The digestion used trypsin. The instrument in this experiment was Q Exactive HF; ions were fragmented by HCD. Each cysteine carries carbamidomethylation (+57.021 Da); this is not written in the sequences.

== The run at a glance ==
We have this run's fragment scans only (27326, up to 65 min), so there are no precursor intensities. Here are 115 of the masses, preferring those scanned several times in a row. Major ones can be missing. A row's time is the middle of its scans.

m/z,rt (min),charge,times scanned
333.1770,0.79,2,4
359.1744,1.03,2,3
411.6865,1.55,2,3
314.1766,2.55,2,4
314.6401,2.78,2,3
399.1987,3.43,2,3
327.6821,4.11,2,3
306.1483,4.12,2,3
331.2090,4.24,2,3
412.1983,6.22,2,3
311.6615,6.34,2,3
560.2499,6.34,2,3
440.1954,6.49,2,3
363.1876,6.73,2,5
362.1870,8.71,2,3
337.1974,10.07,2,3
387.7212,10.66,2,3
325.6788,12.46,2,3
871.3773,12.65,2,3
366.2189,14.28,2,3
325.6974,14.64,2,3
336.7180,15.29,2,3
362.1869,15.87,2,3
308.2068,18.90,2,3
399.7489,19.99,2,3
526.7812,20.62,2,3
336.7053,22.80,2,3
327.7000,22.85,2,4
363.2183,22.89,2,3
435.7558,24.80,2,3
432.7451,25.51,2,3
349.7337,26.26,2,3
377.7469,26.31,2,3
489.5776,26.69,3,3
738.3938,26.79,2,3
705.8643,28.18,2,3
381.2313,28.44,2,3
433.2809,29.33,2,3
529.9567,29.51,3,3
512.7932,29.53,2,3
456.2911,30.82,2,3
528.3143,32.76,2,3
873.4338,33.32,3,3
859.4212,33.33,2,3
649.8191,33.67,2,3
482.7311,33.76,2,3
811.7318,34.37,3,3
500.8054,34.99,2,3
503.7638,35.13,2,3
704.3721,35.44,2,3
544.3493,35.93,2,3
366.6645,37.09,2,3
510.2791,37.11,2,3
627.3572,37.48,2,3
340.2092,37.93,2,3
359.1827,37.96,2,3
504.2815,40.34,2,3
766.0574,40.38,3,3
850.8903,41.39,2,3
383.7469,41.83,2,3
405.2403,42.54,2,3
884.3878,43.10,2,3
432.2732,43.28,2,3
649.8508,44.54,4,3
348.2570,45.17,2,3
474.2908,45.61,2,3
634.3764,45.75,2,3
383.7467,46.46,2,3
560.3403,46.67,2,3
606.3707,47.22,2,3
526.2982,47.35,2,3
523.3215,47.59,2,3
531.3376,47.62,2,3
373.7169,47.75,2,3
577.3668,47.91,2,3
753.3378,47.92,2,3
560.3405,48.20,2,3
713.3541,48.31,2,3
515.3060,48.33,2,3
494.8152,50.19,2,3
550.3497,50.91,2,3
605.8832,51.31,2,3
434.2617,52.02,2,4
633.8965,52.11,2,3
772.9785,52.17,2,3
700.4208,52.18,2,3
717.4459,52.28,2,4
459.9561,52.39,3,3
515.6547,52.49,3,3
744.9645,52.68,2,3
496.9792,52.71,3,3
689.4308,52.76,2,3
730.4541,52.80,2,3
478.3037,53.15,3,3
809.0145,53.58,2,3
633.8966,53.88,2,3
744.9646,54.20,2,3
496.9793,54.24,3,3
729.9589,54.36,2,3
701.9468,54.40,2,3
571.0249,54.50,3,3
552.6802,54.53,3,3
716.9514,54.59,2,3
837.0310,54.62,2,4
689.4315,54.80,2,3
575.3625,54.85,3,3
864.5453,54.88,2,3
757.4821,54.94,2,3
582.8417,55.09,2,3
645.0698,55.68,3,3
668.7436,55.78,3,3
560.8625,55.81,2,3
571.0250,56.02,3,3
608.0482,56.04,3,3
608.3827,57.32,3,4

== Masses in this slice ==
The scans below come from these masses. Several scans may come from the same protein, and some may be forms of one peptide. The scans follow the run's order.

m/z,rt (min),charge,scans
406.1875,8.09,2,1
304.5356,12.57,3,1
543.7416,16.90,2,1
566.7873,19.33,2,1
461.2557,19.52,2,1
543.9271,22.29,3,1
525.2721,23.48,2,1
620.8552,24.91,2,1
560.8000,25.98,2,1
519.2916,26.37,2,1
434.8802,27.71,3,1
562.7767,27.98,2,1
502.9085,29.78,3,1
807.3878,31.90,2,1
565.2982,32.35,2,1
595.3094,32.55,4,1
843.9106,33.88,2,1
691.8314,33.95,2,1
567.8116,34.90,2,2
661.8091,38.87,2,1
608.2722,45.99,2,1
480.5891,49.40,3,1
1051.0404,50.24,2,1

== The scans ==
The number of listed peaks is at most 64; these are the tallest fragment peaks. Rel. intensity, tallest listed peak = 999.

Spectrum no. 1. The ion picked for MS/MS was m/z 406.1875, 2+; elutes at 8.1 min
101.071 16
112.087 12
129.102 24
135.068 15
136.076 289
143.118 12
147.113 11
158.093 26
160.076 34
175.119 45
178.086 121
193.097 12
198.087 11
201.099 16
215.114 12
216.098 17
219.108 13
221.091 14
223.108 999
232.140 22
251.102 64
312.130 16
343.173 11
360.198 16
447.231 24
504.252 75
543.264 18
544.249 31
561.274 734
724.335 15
Interpreted peaks: 101.071 (imm Q), 112.087 (imm R-NH3), 136.076 (imm Y), 158.093 (y_1-NH3+), 175.119 (y_1+), 193.097 (int YG-CO), 198.087 (int SQ-H2O), 215.114 (y_2-NH3+), 216.098 (int SQ), 221.091 (int YG), 223.108 (a_2+), 232.140 (y_2+), 251.102 (b_2+), 343.173 (y_3-NH3+), 360.198 (y_3+), 447.231 (y_4+), 504.252 (y_5+), 543.264 (y_6-H2O+), 544.249 (y_6-NH3+), 561.274 (y_6+), 724.335 (y_7+)
Rank 1: SYGGSQGR (99%)

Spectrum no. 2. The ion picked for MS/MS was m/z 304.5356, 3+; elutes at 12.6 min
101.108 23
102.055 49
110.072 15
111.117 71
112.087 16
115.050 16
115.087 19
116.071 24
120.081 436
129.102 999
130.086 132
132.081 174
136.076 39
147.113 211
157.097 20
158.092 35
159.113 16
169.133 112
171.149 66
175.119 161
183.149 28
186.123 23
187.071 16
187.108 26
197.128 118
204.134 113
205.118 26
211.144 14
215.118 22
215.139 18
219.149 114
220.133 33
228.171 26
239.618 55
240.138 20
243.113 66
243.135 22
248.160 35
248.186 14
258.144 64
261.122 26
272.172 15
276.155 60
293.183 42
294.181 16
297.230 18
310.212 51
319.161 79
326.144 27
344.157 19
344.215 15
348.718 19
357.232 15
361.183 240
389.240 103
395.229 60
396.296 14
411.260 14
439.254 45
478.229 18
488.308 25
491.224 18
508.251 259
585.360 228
Interpreted peaks: 101.108 (imm K), 102.055 (imm E), 129.102 (y_1-H2O+), 130.086 (y_1-NH3+), 147.113 (y_1+), 171.149 (a_2+), 204.134 (b_4-NH3++), 258.144 (y_2-H2O+), 276.155 (y_2+), 293.183 (y_5++), 310.212 (b_3-NH3+), 348.718 (y_6-NH3++), 357.232 (y_6++), 389.240 (y_3+), 439.254 (int PVLE), 488.308 (y_4+), 585.360 (y_5+)
Rank 1: VVKPVLEK (99%)

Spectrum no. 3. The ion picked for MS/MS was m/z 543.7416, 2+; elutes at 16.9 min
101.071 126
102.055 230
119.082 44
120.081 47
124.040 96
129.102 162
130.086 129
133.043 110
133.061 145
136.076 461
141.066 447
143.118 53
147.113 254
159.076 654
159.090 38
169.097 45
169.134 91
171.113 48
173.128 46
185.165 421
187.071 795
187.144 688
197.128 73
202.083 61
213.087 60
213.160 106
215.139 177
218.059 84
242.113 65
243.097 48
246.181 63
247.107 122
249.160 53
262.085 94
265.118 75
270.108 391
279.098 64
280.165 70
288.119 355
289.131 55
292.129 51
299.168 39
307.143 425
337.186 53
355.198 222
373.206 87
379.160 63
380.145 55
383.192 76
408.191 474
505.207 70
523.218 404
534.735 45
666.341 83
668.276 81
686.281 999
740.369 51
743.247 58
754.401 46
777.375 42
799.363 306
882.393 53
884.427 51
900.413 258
Interpreted peaks: 102.055 (imm E), 129.102 (y_1-H2O+), 130.086 (y_1-NH3+), 133.043 (imm C(cam)), 136.076 (imm Y), 147.113 (y_1+), 159.076 (a_2+), 187.071 (b_2+), 187.144 (int TL-CO), 197.128 (int TL-H2O), 215.139 (int TL), 262.085 (int TC), 270.108 (b_3-H2O+), 279.098 (int YD), 288.119 (b_3+), 289.131 (y_2-H2O+), 307.143 (y_2+), 380.145 (int YDT), 383.192 (b_4-H2O+), 408.191 (y_3+), 505.207 (y_4-H2O+), 523.218 (y_4+), 534.735 (precursor-H2O++), 668.276 (y_5-H2O+), 686.281 (y_5+), 799.363 (y_6+), 900.413 (y_7+)
Rank 1: GETLYDTCK (99%)

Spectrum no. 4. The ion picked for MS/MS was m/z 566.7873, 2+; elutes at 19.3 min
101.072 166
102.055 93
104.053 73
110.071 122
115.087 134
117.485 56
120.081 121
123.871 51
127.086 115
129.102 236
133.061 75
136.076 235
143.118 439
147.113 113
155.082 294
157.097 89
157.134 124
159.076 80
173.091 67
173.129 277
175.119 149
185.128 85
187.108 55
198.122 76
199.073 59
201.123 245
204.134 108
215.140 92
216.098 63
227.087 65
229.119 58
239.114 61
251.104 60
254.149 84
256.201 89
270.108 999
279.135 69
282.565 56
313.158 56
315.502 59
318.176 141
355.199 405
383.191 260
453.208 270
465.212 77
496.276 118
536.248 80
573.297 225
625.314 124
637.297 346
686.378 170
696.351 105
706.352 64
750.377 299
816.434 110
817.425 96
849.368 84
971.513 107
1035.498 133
Interpreted peaks: 104.053 (imm M), 127.086 (a_2+), 129.102 (y_1-H2O+), 147.113 (y_1+), 155.082 (b_2+), 187.108 (y_2-NH3+), 204.134 (y_2+), 270.108 (b_3+), 318.176 (y_3+), 355.199 (a_4+), 383.191 (b_4+), 465.212 (y_4+), 496.276 (b_5+), 536.248 (y_5+), 573.297 (y_6-CH4SO+), 637.297 (y_6+), 686.378 (y_7-CH4SO+), 750.377 (y_7+), 971.513 (y_10-CH4SO+)
Rank 1: PGDILTAM(ox)NGK (99%)

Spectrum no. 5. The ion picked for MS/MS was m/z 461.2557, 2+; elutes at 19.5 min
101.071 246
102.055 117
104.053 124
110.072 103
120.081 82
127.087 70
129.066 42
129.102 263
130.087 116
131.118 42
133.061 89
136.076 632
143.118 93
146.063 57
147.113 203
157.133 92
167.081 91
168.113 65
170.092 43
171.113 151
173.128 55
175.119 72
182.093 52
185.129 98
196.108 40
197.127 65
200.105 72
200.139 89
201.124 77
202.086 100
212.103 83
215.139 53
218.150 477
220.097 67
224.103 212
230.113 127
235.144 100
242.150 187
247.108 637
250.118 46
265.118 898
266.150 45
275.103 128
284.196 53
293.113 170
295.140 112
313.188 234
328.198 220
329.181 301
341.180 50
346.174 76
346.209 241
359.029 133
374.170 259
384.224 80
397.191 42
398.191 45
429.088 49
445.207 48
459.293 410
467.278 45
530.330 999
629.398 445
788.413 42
Interpreted peaks: 101.071 (imm Q), 102.055 (a_1+), 129.102 (y_1-H2O+), 130.087 (y_1-NH3+), 136.076 (imm Y), 143.118 (int VA-CO), 147.113 (y_1+), 157.133 (int AL-CO), 171.113 (int VA), 185.129 (int AL), 200.139 (y_2-H2O+), 201.124 (y_2-NH3+), 218.150 (y_2+), 242.150 (int LQ), 265.118 (a_2+), 275.103 (b_2-H2O+), 284.196 (int VAL), 293.113 (b_2+), 313.188 (int ALQ), 328.198 (y_3-H2O+), 329.181 (y_3-NH3+), 346.209 (y_3+), 374.170 (b_3-H2O+), 384.224 (int ALQA), 445.207 (b_4-H2O+), 459.293 (y_4+), 530.330 (y_5+), 629.398 (y_6+)
Rank 1: EYVALQAK (99%)

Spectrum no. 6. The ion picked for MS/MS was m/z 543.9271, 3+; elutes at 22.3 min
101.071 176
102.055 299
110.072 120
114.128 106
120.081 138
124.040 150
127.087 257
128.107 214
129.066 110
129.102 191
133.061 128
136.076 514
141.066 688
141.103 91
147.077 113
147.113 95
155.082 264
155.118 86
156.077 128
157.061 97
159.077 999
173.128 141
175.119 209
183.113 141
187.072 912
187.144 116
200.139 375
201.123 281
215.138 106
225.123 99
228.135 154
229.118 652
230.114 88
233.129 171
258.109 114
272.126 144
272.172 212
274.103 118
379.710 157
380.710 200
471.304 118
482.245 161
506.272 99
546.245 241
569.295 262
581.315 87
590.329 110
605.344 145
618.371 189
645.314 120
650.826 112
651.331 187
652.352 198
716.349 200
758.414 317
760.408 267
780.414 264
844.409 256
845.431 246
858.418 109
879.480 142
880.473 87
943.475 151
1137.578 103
Interpreted peaks: 101.071 (imm Q), 102.055 (imm E), 110.072 (imm H), 159.077 (a_2+), 175.119 (y_1+), 187.072 (b_2+), 230.114 (int AGT), 258.109 (b_3+), 272.126 (int GDV), 274.103 (int TGD), 482.245 (y_4-CH4SO+), 546.245 (y_4+), 581.315 (y_5-CH4SO+), 645.314 (y_5+), 652.352 (y_6-CH4SO+), 716.349 (y_6+), 780.414 (y_7-CH4SO+), 844.409 (y_7+), 879.480 (y_8-CH4SO+), 943.475 (y_8+)
Rank 1: GEAGTGDVVQAVSHM(ox)R (99%)

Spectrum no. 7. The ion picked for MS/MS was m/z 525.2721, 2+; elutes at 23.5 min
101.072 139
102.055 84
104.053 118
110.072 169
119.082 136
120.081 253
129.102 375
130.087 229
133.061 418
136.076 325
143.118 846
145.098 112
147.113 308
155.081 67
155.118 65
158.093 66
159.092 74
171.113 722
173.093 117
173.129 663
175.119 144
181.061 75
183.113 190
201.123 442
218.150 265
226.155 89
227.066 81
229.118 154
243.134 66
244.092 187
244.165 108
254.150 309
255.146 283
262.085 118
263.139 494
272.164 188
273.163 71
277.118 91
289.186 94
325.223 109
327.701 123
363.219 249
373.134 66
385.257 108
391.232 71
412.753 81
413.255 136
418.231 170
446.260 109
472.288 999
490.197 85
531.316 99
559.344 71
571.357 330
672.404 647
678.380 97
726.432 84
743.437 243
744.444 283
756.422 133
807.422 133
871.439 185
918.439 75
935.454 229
Interpreted peaks: 104.053 (imm M), 129.102 (y_1-H2O+), 130.087 (y_1-NH3+), 147.113 (y_1+), 201.123 (a_2+), 218.150 (y_2+), 229.118 (b_2+), 446.260 (y_4+), 490.197 (b_4+), 559.344 (y_5+), 756.422 (y_7-CH4SO+), 935.454 (y_8+)
Rank 1: IDNM(ox)LDIAK via the M+1 peak (90%)

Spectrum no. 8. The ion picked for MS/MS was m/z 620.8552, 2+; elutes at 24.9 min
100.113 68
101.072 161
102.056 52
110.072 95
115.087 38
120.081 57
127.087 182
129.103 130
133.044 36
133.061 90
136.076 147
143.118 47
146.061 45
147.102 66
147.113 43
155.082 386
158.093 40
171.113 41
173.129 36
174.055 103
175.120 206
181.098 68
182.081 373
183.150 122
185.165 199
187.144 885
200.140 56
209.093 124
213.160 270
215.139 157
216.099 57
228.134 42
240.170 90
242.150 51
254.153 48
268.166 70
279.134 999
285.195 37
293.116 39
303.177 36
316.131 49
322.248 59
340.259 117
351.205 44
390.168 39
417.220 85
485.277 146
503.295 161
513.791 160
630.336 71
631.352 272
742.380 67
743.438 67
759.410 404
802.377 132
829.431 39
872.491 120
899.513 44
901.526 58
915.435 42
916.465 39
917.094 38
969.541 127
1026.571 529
Interpreted peaks: 101.072 (imm Q), 158.093 (y_1-NH3+), 175.120 (y_1+), 187.144 (a_2+), 215.139 (b_2+), 254.153 (b_3-H2O+), 268.166 (int IGP), 351.205 (b_4-H2O+), 485.277 (y_8++), 503.295 (y_4+), 513.791 (y_9++), 631.352 (y_5+), 742.380 (y_6-NH3+), 759.410 (y_6+), 872.491 (y_7+), 969.541 (y_8+), 1026.571 (y_9+)
Rank 1: TIGPIQQSQIR (99%)

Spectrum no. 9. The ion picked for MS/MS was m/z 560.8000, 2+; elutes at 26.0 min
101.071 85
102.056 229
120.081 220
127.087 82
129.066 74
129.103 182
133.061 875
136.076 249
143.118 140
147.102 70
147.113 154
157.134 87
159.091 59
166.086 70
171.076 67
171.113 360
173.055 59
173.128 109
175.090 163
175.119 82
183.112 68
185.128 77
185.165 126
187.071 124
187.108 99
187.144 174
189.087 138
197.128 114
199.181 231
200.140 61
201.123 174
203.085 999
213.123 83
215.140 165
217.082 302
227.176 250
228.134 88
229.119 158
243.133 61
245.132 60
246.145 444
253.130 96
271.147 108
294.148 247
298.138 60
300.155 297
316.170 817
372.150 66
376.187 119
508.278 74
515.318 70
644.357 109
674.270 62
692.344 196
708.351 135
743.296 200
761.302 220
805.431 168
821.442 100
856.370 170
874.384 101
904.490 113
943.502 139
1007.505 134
Interpreted peaks: 102.056 (imm E), 129.103 (y_1-H2O+), 143.118 (a_2+), 147.113 (y_1+), 171.113 (b_2+), 294.148 (y_2+), 300.155 (b_3+), 508.278 (y_4+), 515.318 (y_5-CH4SO+), 644.357 (y_6-CH4SO+), 708.351 (y_6+), 821.442 (y_7+), 1007.505 (y_9+)
Rank 1: IGEIEATIM(ox)K (90%)

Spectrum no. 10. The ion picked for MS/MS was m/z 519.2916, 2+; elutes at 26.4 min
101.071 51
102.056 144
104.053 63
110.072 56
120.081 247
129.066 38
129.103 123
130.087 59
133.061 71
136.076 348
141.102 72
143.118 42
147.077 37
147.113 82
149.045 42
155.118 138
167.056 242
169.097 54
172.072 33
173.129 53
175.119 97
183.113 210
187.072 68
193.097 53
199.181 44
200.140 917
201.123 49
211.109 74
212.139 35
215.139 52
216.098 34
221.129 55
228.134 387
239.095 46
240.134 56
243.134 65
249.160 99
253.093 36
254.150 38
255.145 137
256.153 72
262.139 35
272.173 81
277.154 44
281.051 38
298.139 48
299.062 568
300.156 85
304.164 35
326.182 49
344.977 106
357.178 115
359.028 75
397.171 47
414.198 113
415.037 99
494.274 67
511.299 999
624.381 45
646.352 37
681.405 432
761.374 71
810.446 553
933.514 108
Interpreted peaks: 102.056 (imm E), 141.102 (int PA-CO), 169.097 (int PA), 175.119 (y_1+), 187.072 (int EG), 200.140 (a_2+), 211.109 (b_2-NH3+), 215.139 (int LE-CO), 228.134 (b_2+), 240.134 (int PAA), 243.134 (int LE), 255.145 (y_2-NH3+), 256.153 (y_5++), 272.173 (y_2+), 300.156 (int LEG), 326.182 (y_3-NH3+), 357.178 (b_3+), 397.171 (b_4-NH3+), 414.198 (b_4+), 494.274 (y_5-NH3+), 511.299 (y_5+), 624.381 (y_6+), 681.405 (y_7+), 810.446 (y_8+)
Rank 1: NLEGIPAAPR (99%)

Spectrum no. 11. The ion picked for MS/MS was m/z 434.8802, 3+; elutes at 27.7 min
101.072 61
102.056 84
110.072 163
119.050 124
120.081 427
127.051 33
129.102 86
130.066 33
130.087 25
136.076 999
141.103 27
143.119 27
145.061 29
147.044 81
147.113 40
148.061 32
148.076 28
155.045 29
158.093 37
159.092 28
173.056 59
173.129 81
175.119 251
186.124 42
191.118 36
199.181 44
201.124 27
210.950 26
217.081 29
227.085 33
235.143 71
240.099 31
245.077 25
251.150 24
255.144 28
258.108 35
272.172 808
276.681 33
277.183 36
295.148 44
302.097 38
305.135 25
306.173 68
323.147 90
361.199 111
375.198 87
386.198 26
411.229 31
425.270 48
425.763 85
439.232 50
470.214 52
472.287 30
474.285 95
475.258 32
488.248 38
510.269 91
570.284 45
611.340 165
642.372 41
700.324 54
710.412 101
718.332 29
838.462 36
Interpreted peaks: 101.072 (imm Q), 102.056 (imm E), 110.072 (imm H), 136.076 (imm Y), 158.093 (y_1-NH3+), 159.092 (imm W), 175.119 (y_1+), 302.097 (int GDE), 306.173 (y_4++), 361.199 (y_2+), 411.229 (y_6-NH3++), 474.285 (y_3+), 475.258 (y_7-H2O++), 570.284 (y_9++), 611.340 (y_4+), 710.412 (y_5+), 838.462 (y_6+)
Rank 1: YGDEQVHIWR (99%)

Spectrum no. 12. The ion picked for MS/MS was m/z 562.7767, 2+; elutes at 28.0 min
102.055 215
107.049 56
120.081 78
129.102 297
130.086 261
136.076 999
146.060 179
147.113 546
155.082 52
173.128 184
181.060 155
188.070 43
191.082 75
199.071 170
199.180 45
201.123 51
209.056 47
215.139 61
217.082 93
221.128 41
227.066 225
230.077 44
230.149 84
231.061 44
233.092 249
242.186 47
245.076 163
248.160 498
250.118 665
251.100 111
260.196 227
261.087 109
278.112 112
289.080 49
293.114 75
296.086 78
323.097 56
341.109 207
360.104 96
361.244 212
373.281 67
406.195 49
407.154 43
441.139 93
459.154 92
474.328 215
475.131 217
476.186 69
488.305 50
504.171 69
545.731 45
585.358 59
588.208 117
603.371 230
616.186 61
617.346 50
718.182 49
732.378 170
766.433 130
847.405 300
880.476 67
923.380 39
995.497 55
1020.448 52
Interpreted peaks: 102.055 (a_1+), 129.102 (y_1-H2O+), 130.086 (y_1-NH3+), 136.076 (imm Y), 147.113 (y_1+), 215.139 (int LT), 217.082 (a_2+), 227.066 (b_2-H2O+), 230.077 (int DN), 230.149 (y_2-H2O+), 245.076 (b_2+), 248.160 (y_2+), 250.118 (int NY-CO), 278.112 (int NY), 293.114 (int YE), 341.109 (b_3-H2O+), 361.244 (y_3+), 406.195 (int YEL), 407.154 (int NYE), 474.328 (y_4+), 504.171 (b_4-H2O+), 585.358 (y_5-H2O+), 603.371 (y_5+), 766.433 (y_6+), 880.476 (y_7+), 995.497 (y_8+)
Rank 1: EDNYELLTK (99%)

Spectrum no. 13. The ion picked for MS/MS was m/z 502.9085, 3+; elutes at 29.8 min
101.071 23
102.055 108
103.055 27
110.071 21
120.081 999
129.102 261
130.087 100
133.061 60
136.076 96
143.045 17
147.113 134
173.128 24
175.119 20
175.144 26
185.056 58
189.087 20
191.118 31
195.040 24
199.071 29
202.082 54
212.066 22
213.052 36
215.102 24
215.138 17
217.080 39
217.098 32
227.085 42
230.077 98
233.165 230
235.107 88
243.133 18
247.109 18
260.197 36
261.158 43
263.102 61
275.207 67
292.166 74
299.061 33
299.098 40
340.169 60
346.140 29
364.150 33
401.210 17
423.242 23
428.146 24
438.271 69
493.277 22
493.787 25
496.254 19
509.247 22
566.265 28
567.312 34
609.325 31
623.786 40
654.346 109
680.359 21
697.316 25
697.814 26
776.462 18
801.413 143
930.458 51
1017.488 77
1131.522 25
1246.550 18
Interpreted peaks: 102.055 (imm E), 120.081 (imm F), 129.102 (y_1-H2O+), 130.087 (y_1-NH3+), 136.076 (imm Y), 147.113 (y_1+), 189.087 (int SE-CO), 199.071 (int SE-H2O), 202.082 (int NS), 217.080 (int SE), 217.098 (int FS-H2O), 230.077 (int DN), 233.165 (a_2+), 235.107 (int FS), 261.158 (b_2+), 263.102 (int FD), 275.207 (y_2+), 292.166 (int YK), 346.140 (int SEF-H2O), 364.150 (int SEF), 401.210 (y_6++), 438.271 (y_3+), 509.247 (y_8++), 566.265 (y_9++), 567.312 (y_4+), 623.786 (y_10++), 654.346 (y_5+), 697.316 (y_11++), 697.814 (y_11++ 13C), 801.413 (y_6+), 930.458 (y_7+), 1017.488 (y_8+), 1131.522 (y_9+), 1246.550 (y_10+)
Rank 1: LFDNSEFSEYKK (99%)

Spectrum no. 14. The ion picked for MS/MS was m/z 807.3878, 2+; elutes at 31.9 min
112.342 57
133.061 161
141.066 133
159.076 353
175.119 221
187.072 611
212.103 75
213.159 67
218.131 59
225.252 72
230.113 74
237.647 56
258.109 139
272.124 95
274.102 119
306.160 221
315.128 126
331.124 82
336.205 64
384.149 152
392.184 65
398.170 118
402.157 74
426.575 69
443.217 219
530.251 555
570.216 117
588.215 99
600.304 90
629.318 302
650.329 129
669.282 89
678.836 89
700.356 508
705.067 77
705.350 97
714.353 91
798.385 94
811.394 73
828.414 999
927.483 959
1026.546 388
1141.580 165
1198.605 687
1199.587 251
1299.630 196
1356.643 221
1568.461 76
Compared with scan 6, this peptide measures about 16.00 Da lighter. Recurring here: scan 6's b_2+, b_3+ and y_1+. Shifted by that mass: scan 6's y_4+ to 530.251, y_5+ to 629.318, y_6+ to 700.356, y_7+ to 828.414, y_8+ to 927.483.
Interpreted peaks: 159.076 (a_2+), 175.119 (y_1+), 187.072 (b_2+), 230.113 (a_3+), 258.109 (b_3+), 272.124 (int GDV), 274.102 (int TGD), 306.160 (y_2+), 315.128 (b_4+), 331.124 (int GTGD), 398.170 (b_5-H2O+), 443.217 (y_3+), 530.251 (y_4+), 570.216 (b_7-H2O+), 629.318 (y_5+), 650.329 (y_12++), 669.282 (b_8-H2O+), 678.836 (y_13++), 700.356 (y_6+), 705.350 (y_14-H2O++), 714.353 (y_14++), 798.385 (precursor-H2O++), 811.394 (y_7-NH3+), 828.414 (y_7+), 927.483 (y_8+), 1026.546 (y_9+), 1141.580 (y_10+), 1198.605 (y_11+), 1299.630 (y_12+)
Rank 1: GEAGTGDVVQAVSHMR (99%)

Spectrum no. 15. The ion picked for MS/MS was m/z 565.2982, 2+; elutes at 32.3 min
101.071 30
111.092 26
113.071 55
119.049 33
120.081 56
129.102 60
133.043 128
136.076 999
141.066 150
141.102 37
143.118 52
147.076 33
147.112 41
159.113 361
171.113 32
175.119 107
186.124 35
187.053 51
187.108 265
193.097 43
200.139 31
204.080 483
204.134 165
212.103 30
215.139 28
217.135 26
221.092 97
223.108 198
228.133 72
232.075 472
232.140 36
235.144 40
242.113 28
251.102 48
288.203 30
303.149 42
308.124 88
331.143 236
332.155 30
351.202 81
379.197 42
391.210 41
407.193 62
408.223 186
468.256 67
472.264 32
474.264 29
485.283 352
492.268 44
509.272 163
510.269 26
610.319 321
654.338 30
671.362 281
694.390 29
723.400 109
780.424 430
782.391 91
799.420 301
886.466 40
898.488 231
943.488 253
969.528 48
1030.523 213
Interpreted peaks: 120.081 (imm F), 129.102 (y_1-H2O+), 136.076 (imm Y), 143.118 (int GI-CO), 147.112 (y_1+), 159.113 (a_2+), 171.113 (int GI), 186.124 (y_2-H2O+), 187.108 (b_2+), 193.097 (int YG-CO), 204.134 (y_2+), 215.139 (int IT), 221.092 (int YG), 223.108 (int SY-CO), 251.102 (int SY), 308.124 (int SYG), 351.202 (y_3+), 379.197 (a_4+), 407.193 (b_4+), 408.223 (y_4+), 509.272 (y_5+), 610.319 (y_6+), 723.400 (y_7+), 780.424 (y_8+), 943.488 (y_9+), 1030.523 (y_10+)
Rank 1: VSYGITTGFGK (99%)

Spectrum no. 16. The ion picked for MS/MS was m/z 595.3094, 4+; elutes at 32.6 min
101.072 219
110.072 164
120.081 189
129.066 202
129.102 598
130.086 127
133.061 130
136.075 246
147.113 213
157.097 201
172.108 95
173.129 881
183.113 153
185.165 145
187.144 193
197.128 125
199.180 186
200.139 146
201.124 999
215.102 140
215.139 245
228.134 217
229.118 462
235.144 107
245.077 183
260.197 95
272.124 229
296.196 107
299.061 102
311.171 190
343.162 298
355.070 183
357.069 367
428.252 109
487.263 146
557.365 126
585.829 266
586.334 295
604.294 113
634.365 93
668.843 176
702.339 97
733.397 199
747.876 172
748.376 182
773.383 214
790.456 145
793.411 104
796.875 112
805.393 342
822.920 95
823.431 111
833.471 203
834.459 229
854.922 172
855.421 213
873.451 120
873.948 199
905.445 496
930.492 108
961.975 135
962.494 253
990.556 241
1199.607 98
Interpreted peaks: 101.072 (a_2+), 110.072 (imm H), 129.066 (b_2+), 129.102 (y_1-H2O+), 130.086 (y_1-NH3+), 147.113 (y_1+), 200.139 (a_3+), 228.134 (b_3+), 260.197 (y_2+), 272.124 (int GVD), 343.162 (b_4+), 634.365 (y_5+), 668.843 (y_12++), 747.876 (y_14++), 748.376 (y_14++ 13C), 790.456 (y_7+), 793.411 (precursor+++), 796.875 (y_15-NH3++), 805.393 (y_15++), 854.922 (y_16++), 855.421 (y_16++ 13C), 873.451 (y_17-CH4SO++), 873.948 (y_17-CH4SO++ 13C), 905.445 (y_17++), 961.975 (y_18++), 1199.607 (y_11+)
Rank 1: AGVDIITVDSAHGHSQGVINM(ox)IK (99%)

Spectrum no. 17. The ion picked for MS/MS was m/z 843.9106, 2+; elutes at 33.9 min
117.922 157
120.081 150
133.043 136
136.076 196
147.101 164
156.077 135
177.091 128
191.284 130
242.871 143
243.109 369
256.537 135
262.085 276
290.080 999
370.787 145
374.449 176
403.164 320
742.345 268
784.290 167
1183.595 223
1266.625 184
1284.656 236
Interpreted peaks: 133.043 (a_1+), 156.077 (y_1+), 243.109 (y_2+), 262.085 (a_2+), 290.080 (b_2+), 403.164 (b_3+), 742.345 (y_7+), 1183.595 (y_12+), 1266.625 (y_13-H2O+), 1284.656 (y_13+)
Rank 1: CEITGTGLISGNQISH (90%)

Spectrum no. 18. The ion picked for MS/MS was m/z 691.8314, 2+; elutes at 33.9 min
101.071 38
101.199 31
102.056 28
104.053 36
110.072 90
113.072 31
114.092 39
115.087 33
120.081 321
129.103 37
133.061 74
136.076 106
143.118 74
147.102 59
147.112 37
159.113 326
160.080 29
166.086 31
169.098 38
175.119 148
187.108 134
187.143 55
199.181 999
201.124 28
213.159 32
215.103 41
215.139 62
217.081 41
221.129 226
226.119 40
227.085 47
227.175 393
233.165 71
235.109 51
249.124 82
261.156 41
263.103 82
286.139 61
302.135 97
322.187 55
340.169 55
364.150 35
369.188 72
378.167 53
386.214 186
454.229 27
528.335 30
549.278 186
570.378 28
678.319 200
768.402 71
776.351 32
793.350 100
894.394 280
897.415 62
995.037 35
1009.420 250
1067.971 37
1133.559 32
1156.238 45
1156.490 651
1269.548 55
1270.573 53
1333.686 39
Interpreted peaks: 102.056 (imm E), 120.081 (imm F), 136.076 (imm Y), 175.119 (y_1+), 199.181 (a_2+), 217.081 (int DT), 227.175 (b_2+), 235.109 (int FD-CO), 263.103 (int FD), 364.150 (int FDT), 369.188 (y_3-NH3+), 386.214 (y_3+), 549.278 (y_4+), 678.319 (y_5+), 793.350 (y_6+), 894.394 (y_7+), 1009.420 (y_8+), 1156.490 (y_9+)
Rank 1: IIFDTDEYPNR (99%)

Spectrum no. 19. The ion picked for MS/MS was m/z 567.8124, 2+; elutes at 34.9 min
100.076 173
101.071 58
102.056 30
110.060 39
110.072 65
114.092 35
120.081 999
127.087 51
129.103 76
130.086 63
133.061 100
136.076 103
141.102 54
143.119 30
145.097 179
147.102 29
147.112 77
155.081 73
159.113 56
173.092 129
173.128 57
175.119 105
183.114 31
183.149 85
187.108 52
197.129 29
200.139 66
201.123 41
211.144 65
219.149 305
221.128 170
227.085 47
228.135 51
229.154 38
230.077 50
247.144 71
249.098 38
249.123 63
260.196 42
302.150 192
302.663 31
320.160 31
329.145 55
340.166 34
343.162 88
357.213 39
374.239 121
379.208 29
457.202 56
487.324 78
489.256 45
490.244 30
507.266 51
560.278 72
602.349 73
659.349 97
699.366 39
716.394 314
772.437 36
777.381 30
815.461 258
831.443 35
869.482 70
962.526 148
Interpreted peaks: 120.081 (imm F), 129.103 (y_1-H2O+), 130.086 (y_1-NH3+), 145.097 (a_2+), 147.112 (y_1+), 155.081 (b_2-H2O+), 173.092 (b_2+), 200.139 (int IN-CO), 219.149 (int FV-CO), 221.128 (int TF-CO), 228.135 (int IN), 230.077 (int ND), 247.144 (int FV), 249.123 (int TF), 260.196 (y_2+), 302.150 (b_3-H2O+), 320.160 (b_3+), 329.145 (int VND), 343.162 (int NDI), 357.213 (y_3-NH3+), 374.239 (y_3+), 457.202 (int NDIN), 487.324 (y_4+), 602.349 (y_5+), 699.366 (y_6-NH3+), 716.394 (y_6+), 815.461 (y_7+), 962.526 (y_8+)
Rank 1: ATFVNDINLK (99%)

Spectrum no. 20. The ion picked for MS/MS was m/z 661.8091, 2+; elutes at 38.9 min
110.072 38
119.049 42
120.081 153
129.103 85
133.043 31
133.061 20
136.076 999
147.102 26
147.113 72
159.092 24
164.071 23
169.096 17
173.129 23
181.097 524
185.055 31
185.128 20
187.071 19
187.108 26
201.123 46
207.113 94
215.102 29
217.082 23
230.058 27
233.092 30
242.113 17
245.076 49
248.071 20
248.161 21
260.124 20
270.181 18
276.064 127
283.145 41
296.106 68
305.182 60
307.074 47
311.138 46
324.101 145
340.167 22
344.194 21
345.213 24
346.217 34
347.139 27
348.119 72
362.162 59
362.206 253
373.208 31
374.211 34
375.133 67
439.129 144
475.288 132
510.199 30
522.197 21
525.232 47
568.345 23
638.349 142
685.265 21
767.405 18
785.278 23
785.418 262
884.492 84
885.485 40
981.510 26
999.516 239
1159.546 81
Interpreted peaks: 120.081 (imm F), 129.103 (y_1-H2O+), 133.043 (imm C(cam)), 136.076 (imm Y), 147.113 (y_1+), 187.108 (int DV-CO), 215.102 (int DV), 248.071 (int CD-CO), 248.161 (y_2+), 276.064 (int CD), 283.145 (int FY-CO), 296.106 (a_2+), 305.182 (y_3+), 311.138 (int FY), 324.101 (b_2+), 344.194 (y_4-H2O+), 362.206 (y_4+), 375.133 (int CDV), 439.129 (b_3+), 475.288 (y_5+), 525.232 (int DVFY), 638.349 (y_6+), 685.265 (b_5+), 767.405 (y_7-H2O+), 785.418 (y_7+), 884.492 (y_8+), 981.510 (y_9-H2O+), 999.516 (y_9+), 1159.546 (y_10+)
Rank 1: YCDVFYIGGTK (99%)

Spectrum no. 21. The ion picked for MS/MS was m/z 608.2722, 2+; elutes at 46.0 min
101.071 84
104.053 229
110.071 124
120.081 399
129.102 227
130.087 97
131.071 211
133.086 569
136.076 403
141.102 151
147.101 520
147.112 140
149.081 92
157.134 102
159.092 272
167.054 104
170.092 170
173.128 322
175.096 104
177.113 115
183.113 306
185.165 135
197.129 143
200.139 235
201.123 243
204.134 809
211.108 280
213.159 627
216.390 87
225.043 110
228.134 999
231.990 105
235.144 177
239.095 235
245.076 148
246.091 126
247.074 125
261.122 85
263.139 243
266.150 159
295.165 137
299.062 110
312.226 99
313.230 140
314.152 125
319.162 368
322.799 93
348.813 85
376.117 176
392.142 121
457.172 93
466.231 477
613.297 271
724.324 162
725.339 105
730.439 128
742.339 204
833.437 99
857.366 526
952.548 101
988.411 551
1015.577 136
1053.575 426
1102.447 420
Interpreted peaks: 104.053 (imm M), 120.081 (imm F), 129.102 (y_1-H2O+), 130.087 (y_1-NH3+), 147.112 (y_1+), 200.139 (a_2+), 204.134 (y_2+), 211.108 (b_2-NH3+), 228.134 (b_2+), 245.076 (int DE), 246.091 (int NM), 247.074 (int MD), 319.162 (y_3+), 376.117 (int MDE), 392.142 (int DEF), 457.172 (b_4-NH3+), 466.231 (y_4+), 613.297 (y_5+), 724.324 (y_6-H2O+), 742.339 (y_6+), 857.366 (y_7+), 988.411 (y_8+), 1102.447 (y_9+)
Rank 1: INMDEFFDGK (99%)

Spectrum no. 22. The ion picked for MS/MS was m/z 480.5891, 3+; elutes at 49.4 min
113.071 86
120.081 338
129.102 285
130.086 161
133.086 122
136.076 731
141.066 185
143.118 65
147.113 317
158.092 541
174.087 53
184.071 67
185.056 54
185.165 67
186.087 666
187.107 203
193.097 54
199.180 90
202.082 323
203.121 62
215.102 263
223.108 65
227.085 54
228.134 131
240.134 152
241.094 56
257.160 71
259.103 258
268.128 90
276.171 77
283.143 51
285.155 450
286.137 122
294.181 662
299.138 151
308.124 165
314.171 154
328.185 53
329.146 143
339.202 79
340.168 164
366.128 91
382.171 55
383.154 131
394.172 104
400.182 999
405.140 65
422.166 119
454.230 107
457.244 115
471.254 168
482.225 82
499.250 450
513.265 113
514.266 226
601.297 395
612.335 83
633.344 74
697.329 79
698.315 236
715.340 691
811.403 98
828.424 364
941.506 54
Interpreted peaks: 120.081 (imm F), 129.102 (y_1-H2O+), 130.086 (y_1-NH3+), 136.076 (imm Y), 147.113 (y_1+), 158.092 (a_2+), 174.087 (int NS-CO), 184.071 (int NS-H2O), 186.087 (b_2+), 187.107 (int VD-CO), 202.082 (int NS), 215.102 (int VD), 228.134 (int IN), 241.094 (int NSG-H2O), 257.160 (a_3+), 259.103 (int NSG), 268.128 (b_3-NH3+), 276.171 (y_2-H2O+), 285.155 (b_3+), 286.137 (int AVD), 294.181 (y_2+), 308.124 (int SGY), 314.171 (int VDV), 328.185 (int DVI), 382.171 (b_4-H2O+), 383.154 (b_4-NH3+), 400.182 (b_4+), 422.166 (int NSGY), 457.244 (y_3+), 471.254 (y_8++), 482.225 (b_5-NH3+), 499.250 (b_5+), 514.266 (y_4+), 601.297 (y_5+), 612.335 (b_6+), 697.329 (y_6-H2O+), 698.315 (y_6-NH3+), 715.340 (y_6+), 811.403 (y_7-NH3+), 828.424 (y_7+), 941.506 (y_8+)
Rank 1: NAVDVIINSGYFK (99%)

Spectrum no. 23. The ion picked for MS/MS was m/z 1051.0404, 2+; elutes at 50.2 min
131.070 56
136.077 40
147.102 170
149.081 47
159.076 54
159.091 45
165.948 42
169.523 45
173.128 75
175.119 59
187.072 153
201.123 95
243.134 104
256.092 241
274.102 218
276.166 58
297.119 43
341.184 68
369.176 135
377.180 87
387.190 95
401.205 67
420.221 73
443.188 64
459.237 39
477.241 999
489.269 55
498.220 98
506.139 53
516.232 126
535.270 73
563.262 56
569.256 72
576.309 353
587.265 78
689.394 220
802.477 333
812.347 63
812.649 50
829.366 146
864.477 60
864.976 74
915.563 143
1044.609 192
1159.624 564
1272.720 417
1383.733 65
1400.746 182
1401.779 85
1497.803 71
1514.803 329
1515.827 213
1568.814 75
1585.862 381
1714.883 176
Interpreted peaks: 159.076 (a_2+), 173.128 (int SL-CO), 175.119 (y_1+), 187.072 (b_2+), 201.123 (int SL), 243.134 (int LE), 256.092 (b_3-H2O+), 274.102 (b_3+), 276.166 (y_2+), 369.176 (b_4-H2O+), 387.190 (b_4+), 401.205 (int ASLE), 420.221 (y_4+), 443.188 (int EANQ), 459.237 (y_5-H2O+), 477.241 (y_5+), 498.220 (b_5-H2O+), 516.232 (b_5+), 569.256 (b_6-H2O+), 576.309 (y_6+), 587.265 (b_6+), 689.394 (y_7+), 802.477 (y_8+), 812.347 (b_8-NH3+), 829.366 (b_8+), 915.563 (y_9+), 1044.609 (y_10+), 1159.624 (y_11+), 1272.720 (y_12+), 1383.733 (y_13-NH3+), 1497.803 (y_14-NH3+), 1514.803 (y_14+), 1568.814 (y_15-NH3+), 1585.862 (y_15+), 1714.883 (y_16+)
Rank 1: DASLEANQIDEILLVGGSTR (99%)

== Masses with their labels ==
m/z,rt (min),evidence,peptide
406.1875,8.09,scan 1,SYGGSQGR
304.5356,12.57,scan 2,VVKPVLEK
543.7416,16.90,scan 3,GETLYDTCK
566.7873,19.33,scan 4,PGDILTAM(ox)NGK
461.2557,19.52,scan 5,EYVALQAK
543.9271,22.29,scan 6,GEAGTGDVVQAVSHM(ox)R
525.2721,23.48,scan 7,IDNM(ox)LDIAK via the M+1 peak
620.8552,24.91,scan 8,TIGPIQQSQIR
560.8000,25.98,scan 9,IGEIEATIM(ox)K
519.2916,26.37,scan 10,NLEGIPAAPR
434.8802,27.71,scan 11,YGDEQVHIWR
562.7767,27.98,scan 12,EDNYELLTK
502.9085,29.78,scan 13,LFDNSEFSEYKK
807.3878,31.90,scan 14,GEAGTGDVVQAVSHMR
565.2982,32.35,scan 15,VSYGITTGFGK
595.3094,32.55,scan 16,AGVDIITVDSAHGHSQGVINM(ox)IK
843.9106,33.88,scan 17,CEITGTGLISGNQISH
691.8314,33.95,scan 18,IIFDTDEYPNR
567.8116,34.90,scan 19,ATFVNDINLK
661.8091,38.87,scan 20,YCDVFYIGGTK
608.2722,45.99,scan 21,INMDEFFDGK
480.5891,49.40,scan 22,NAVDVIINSGYFK
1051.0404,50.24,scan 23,DASLEANQIDEILLVGGSTR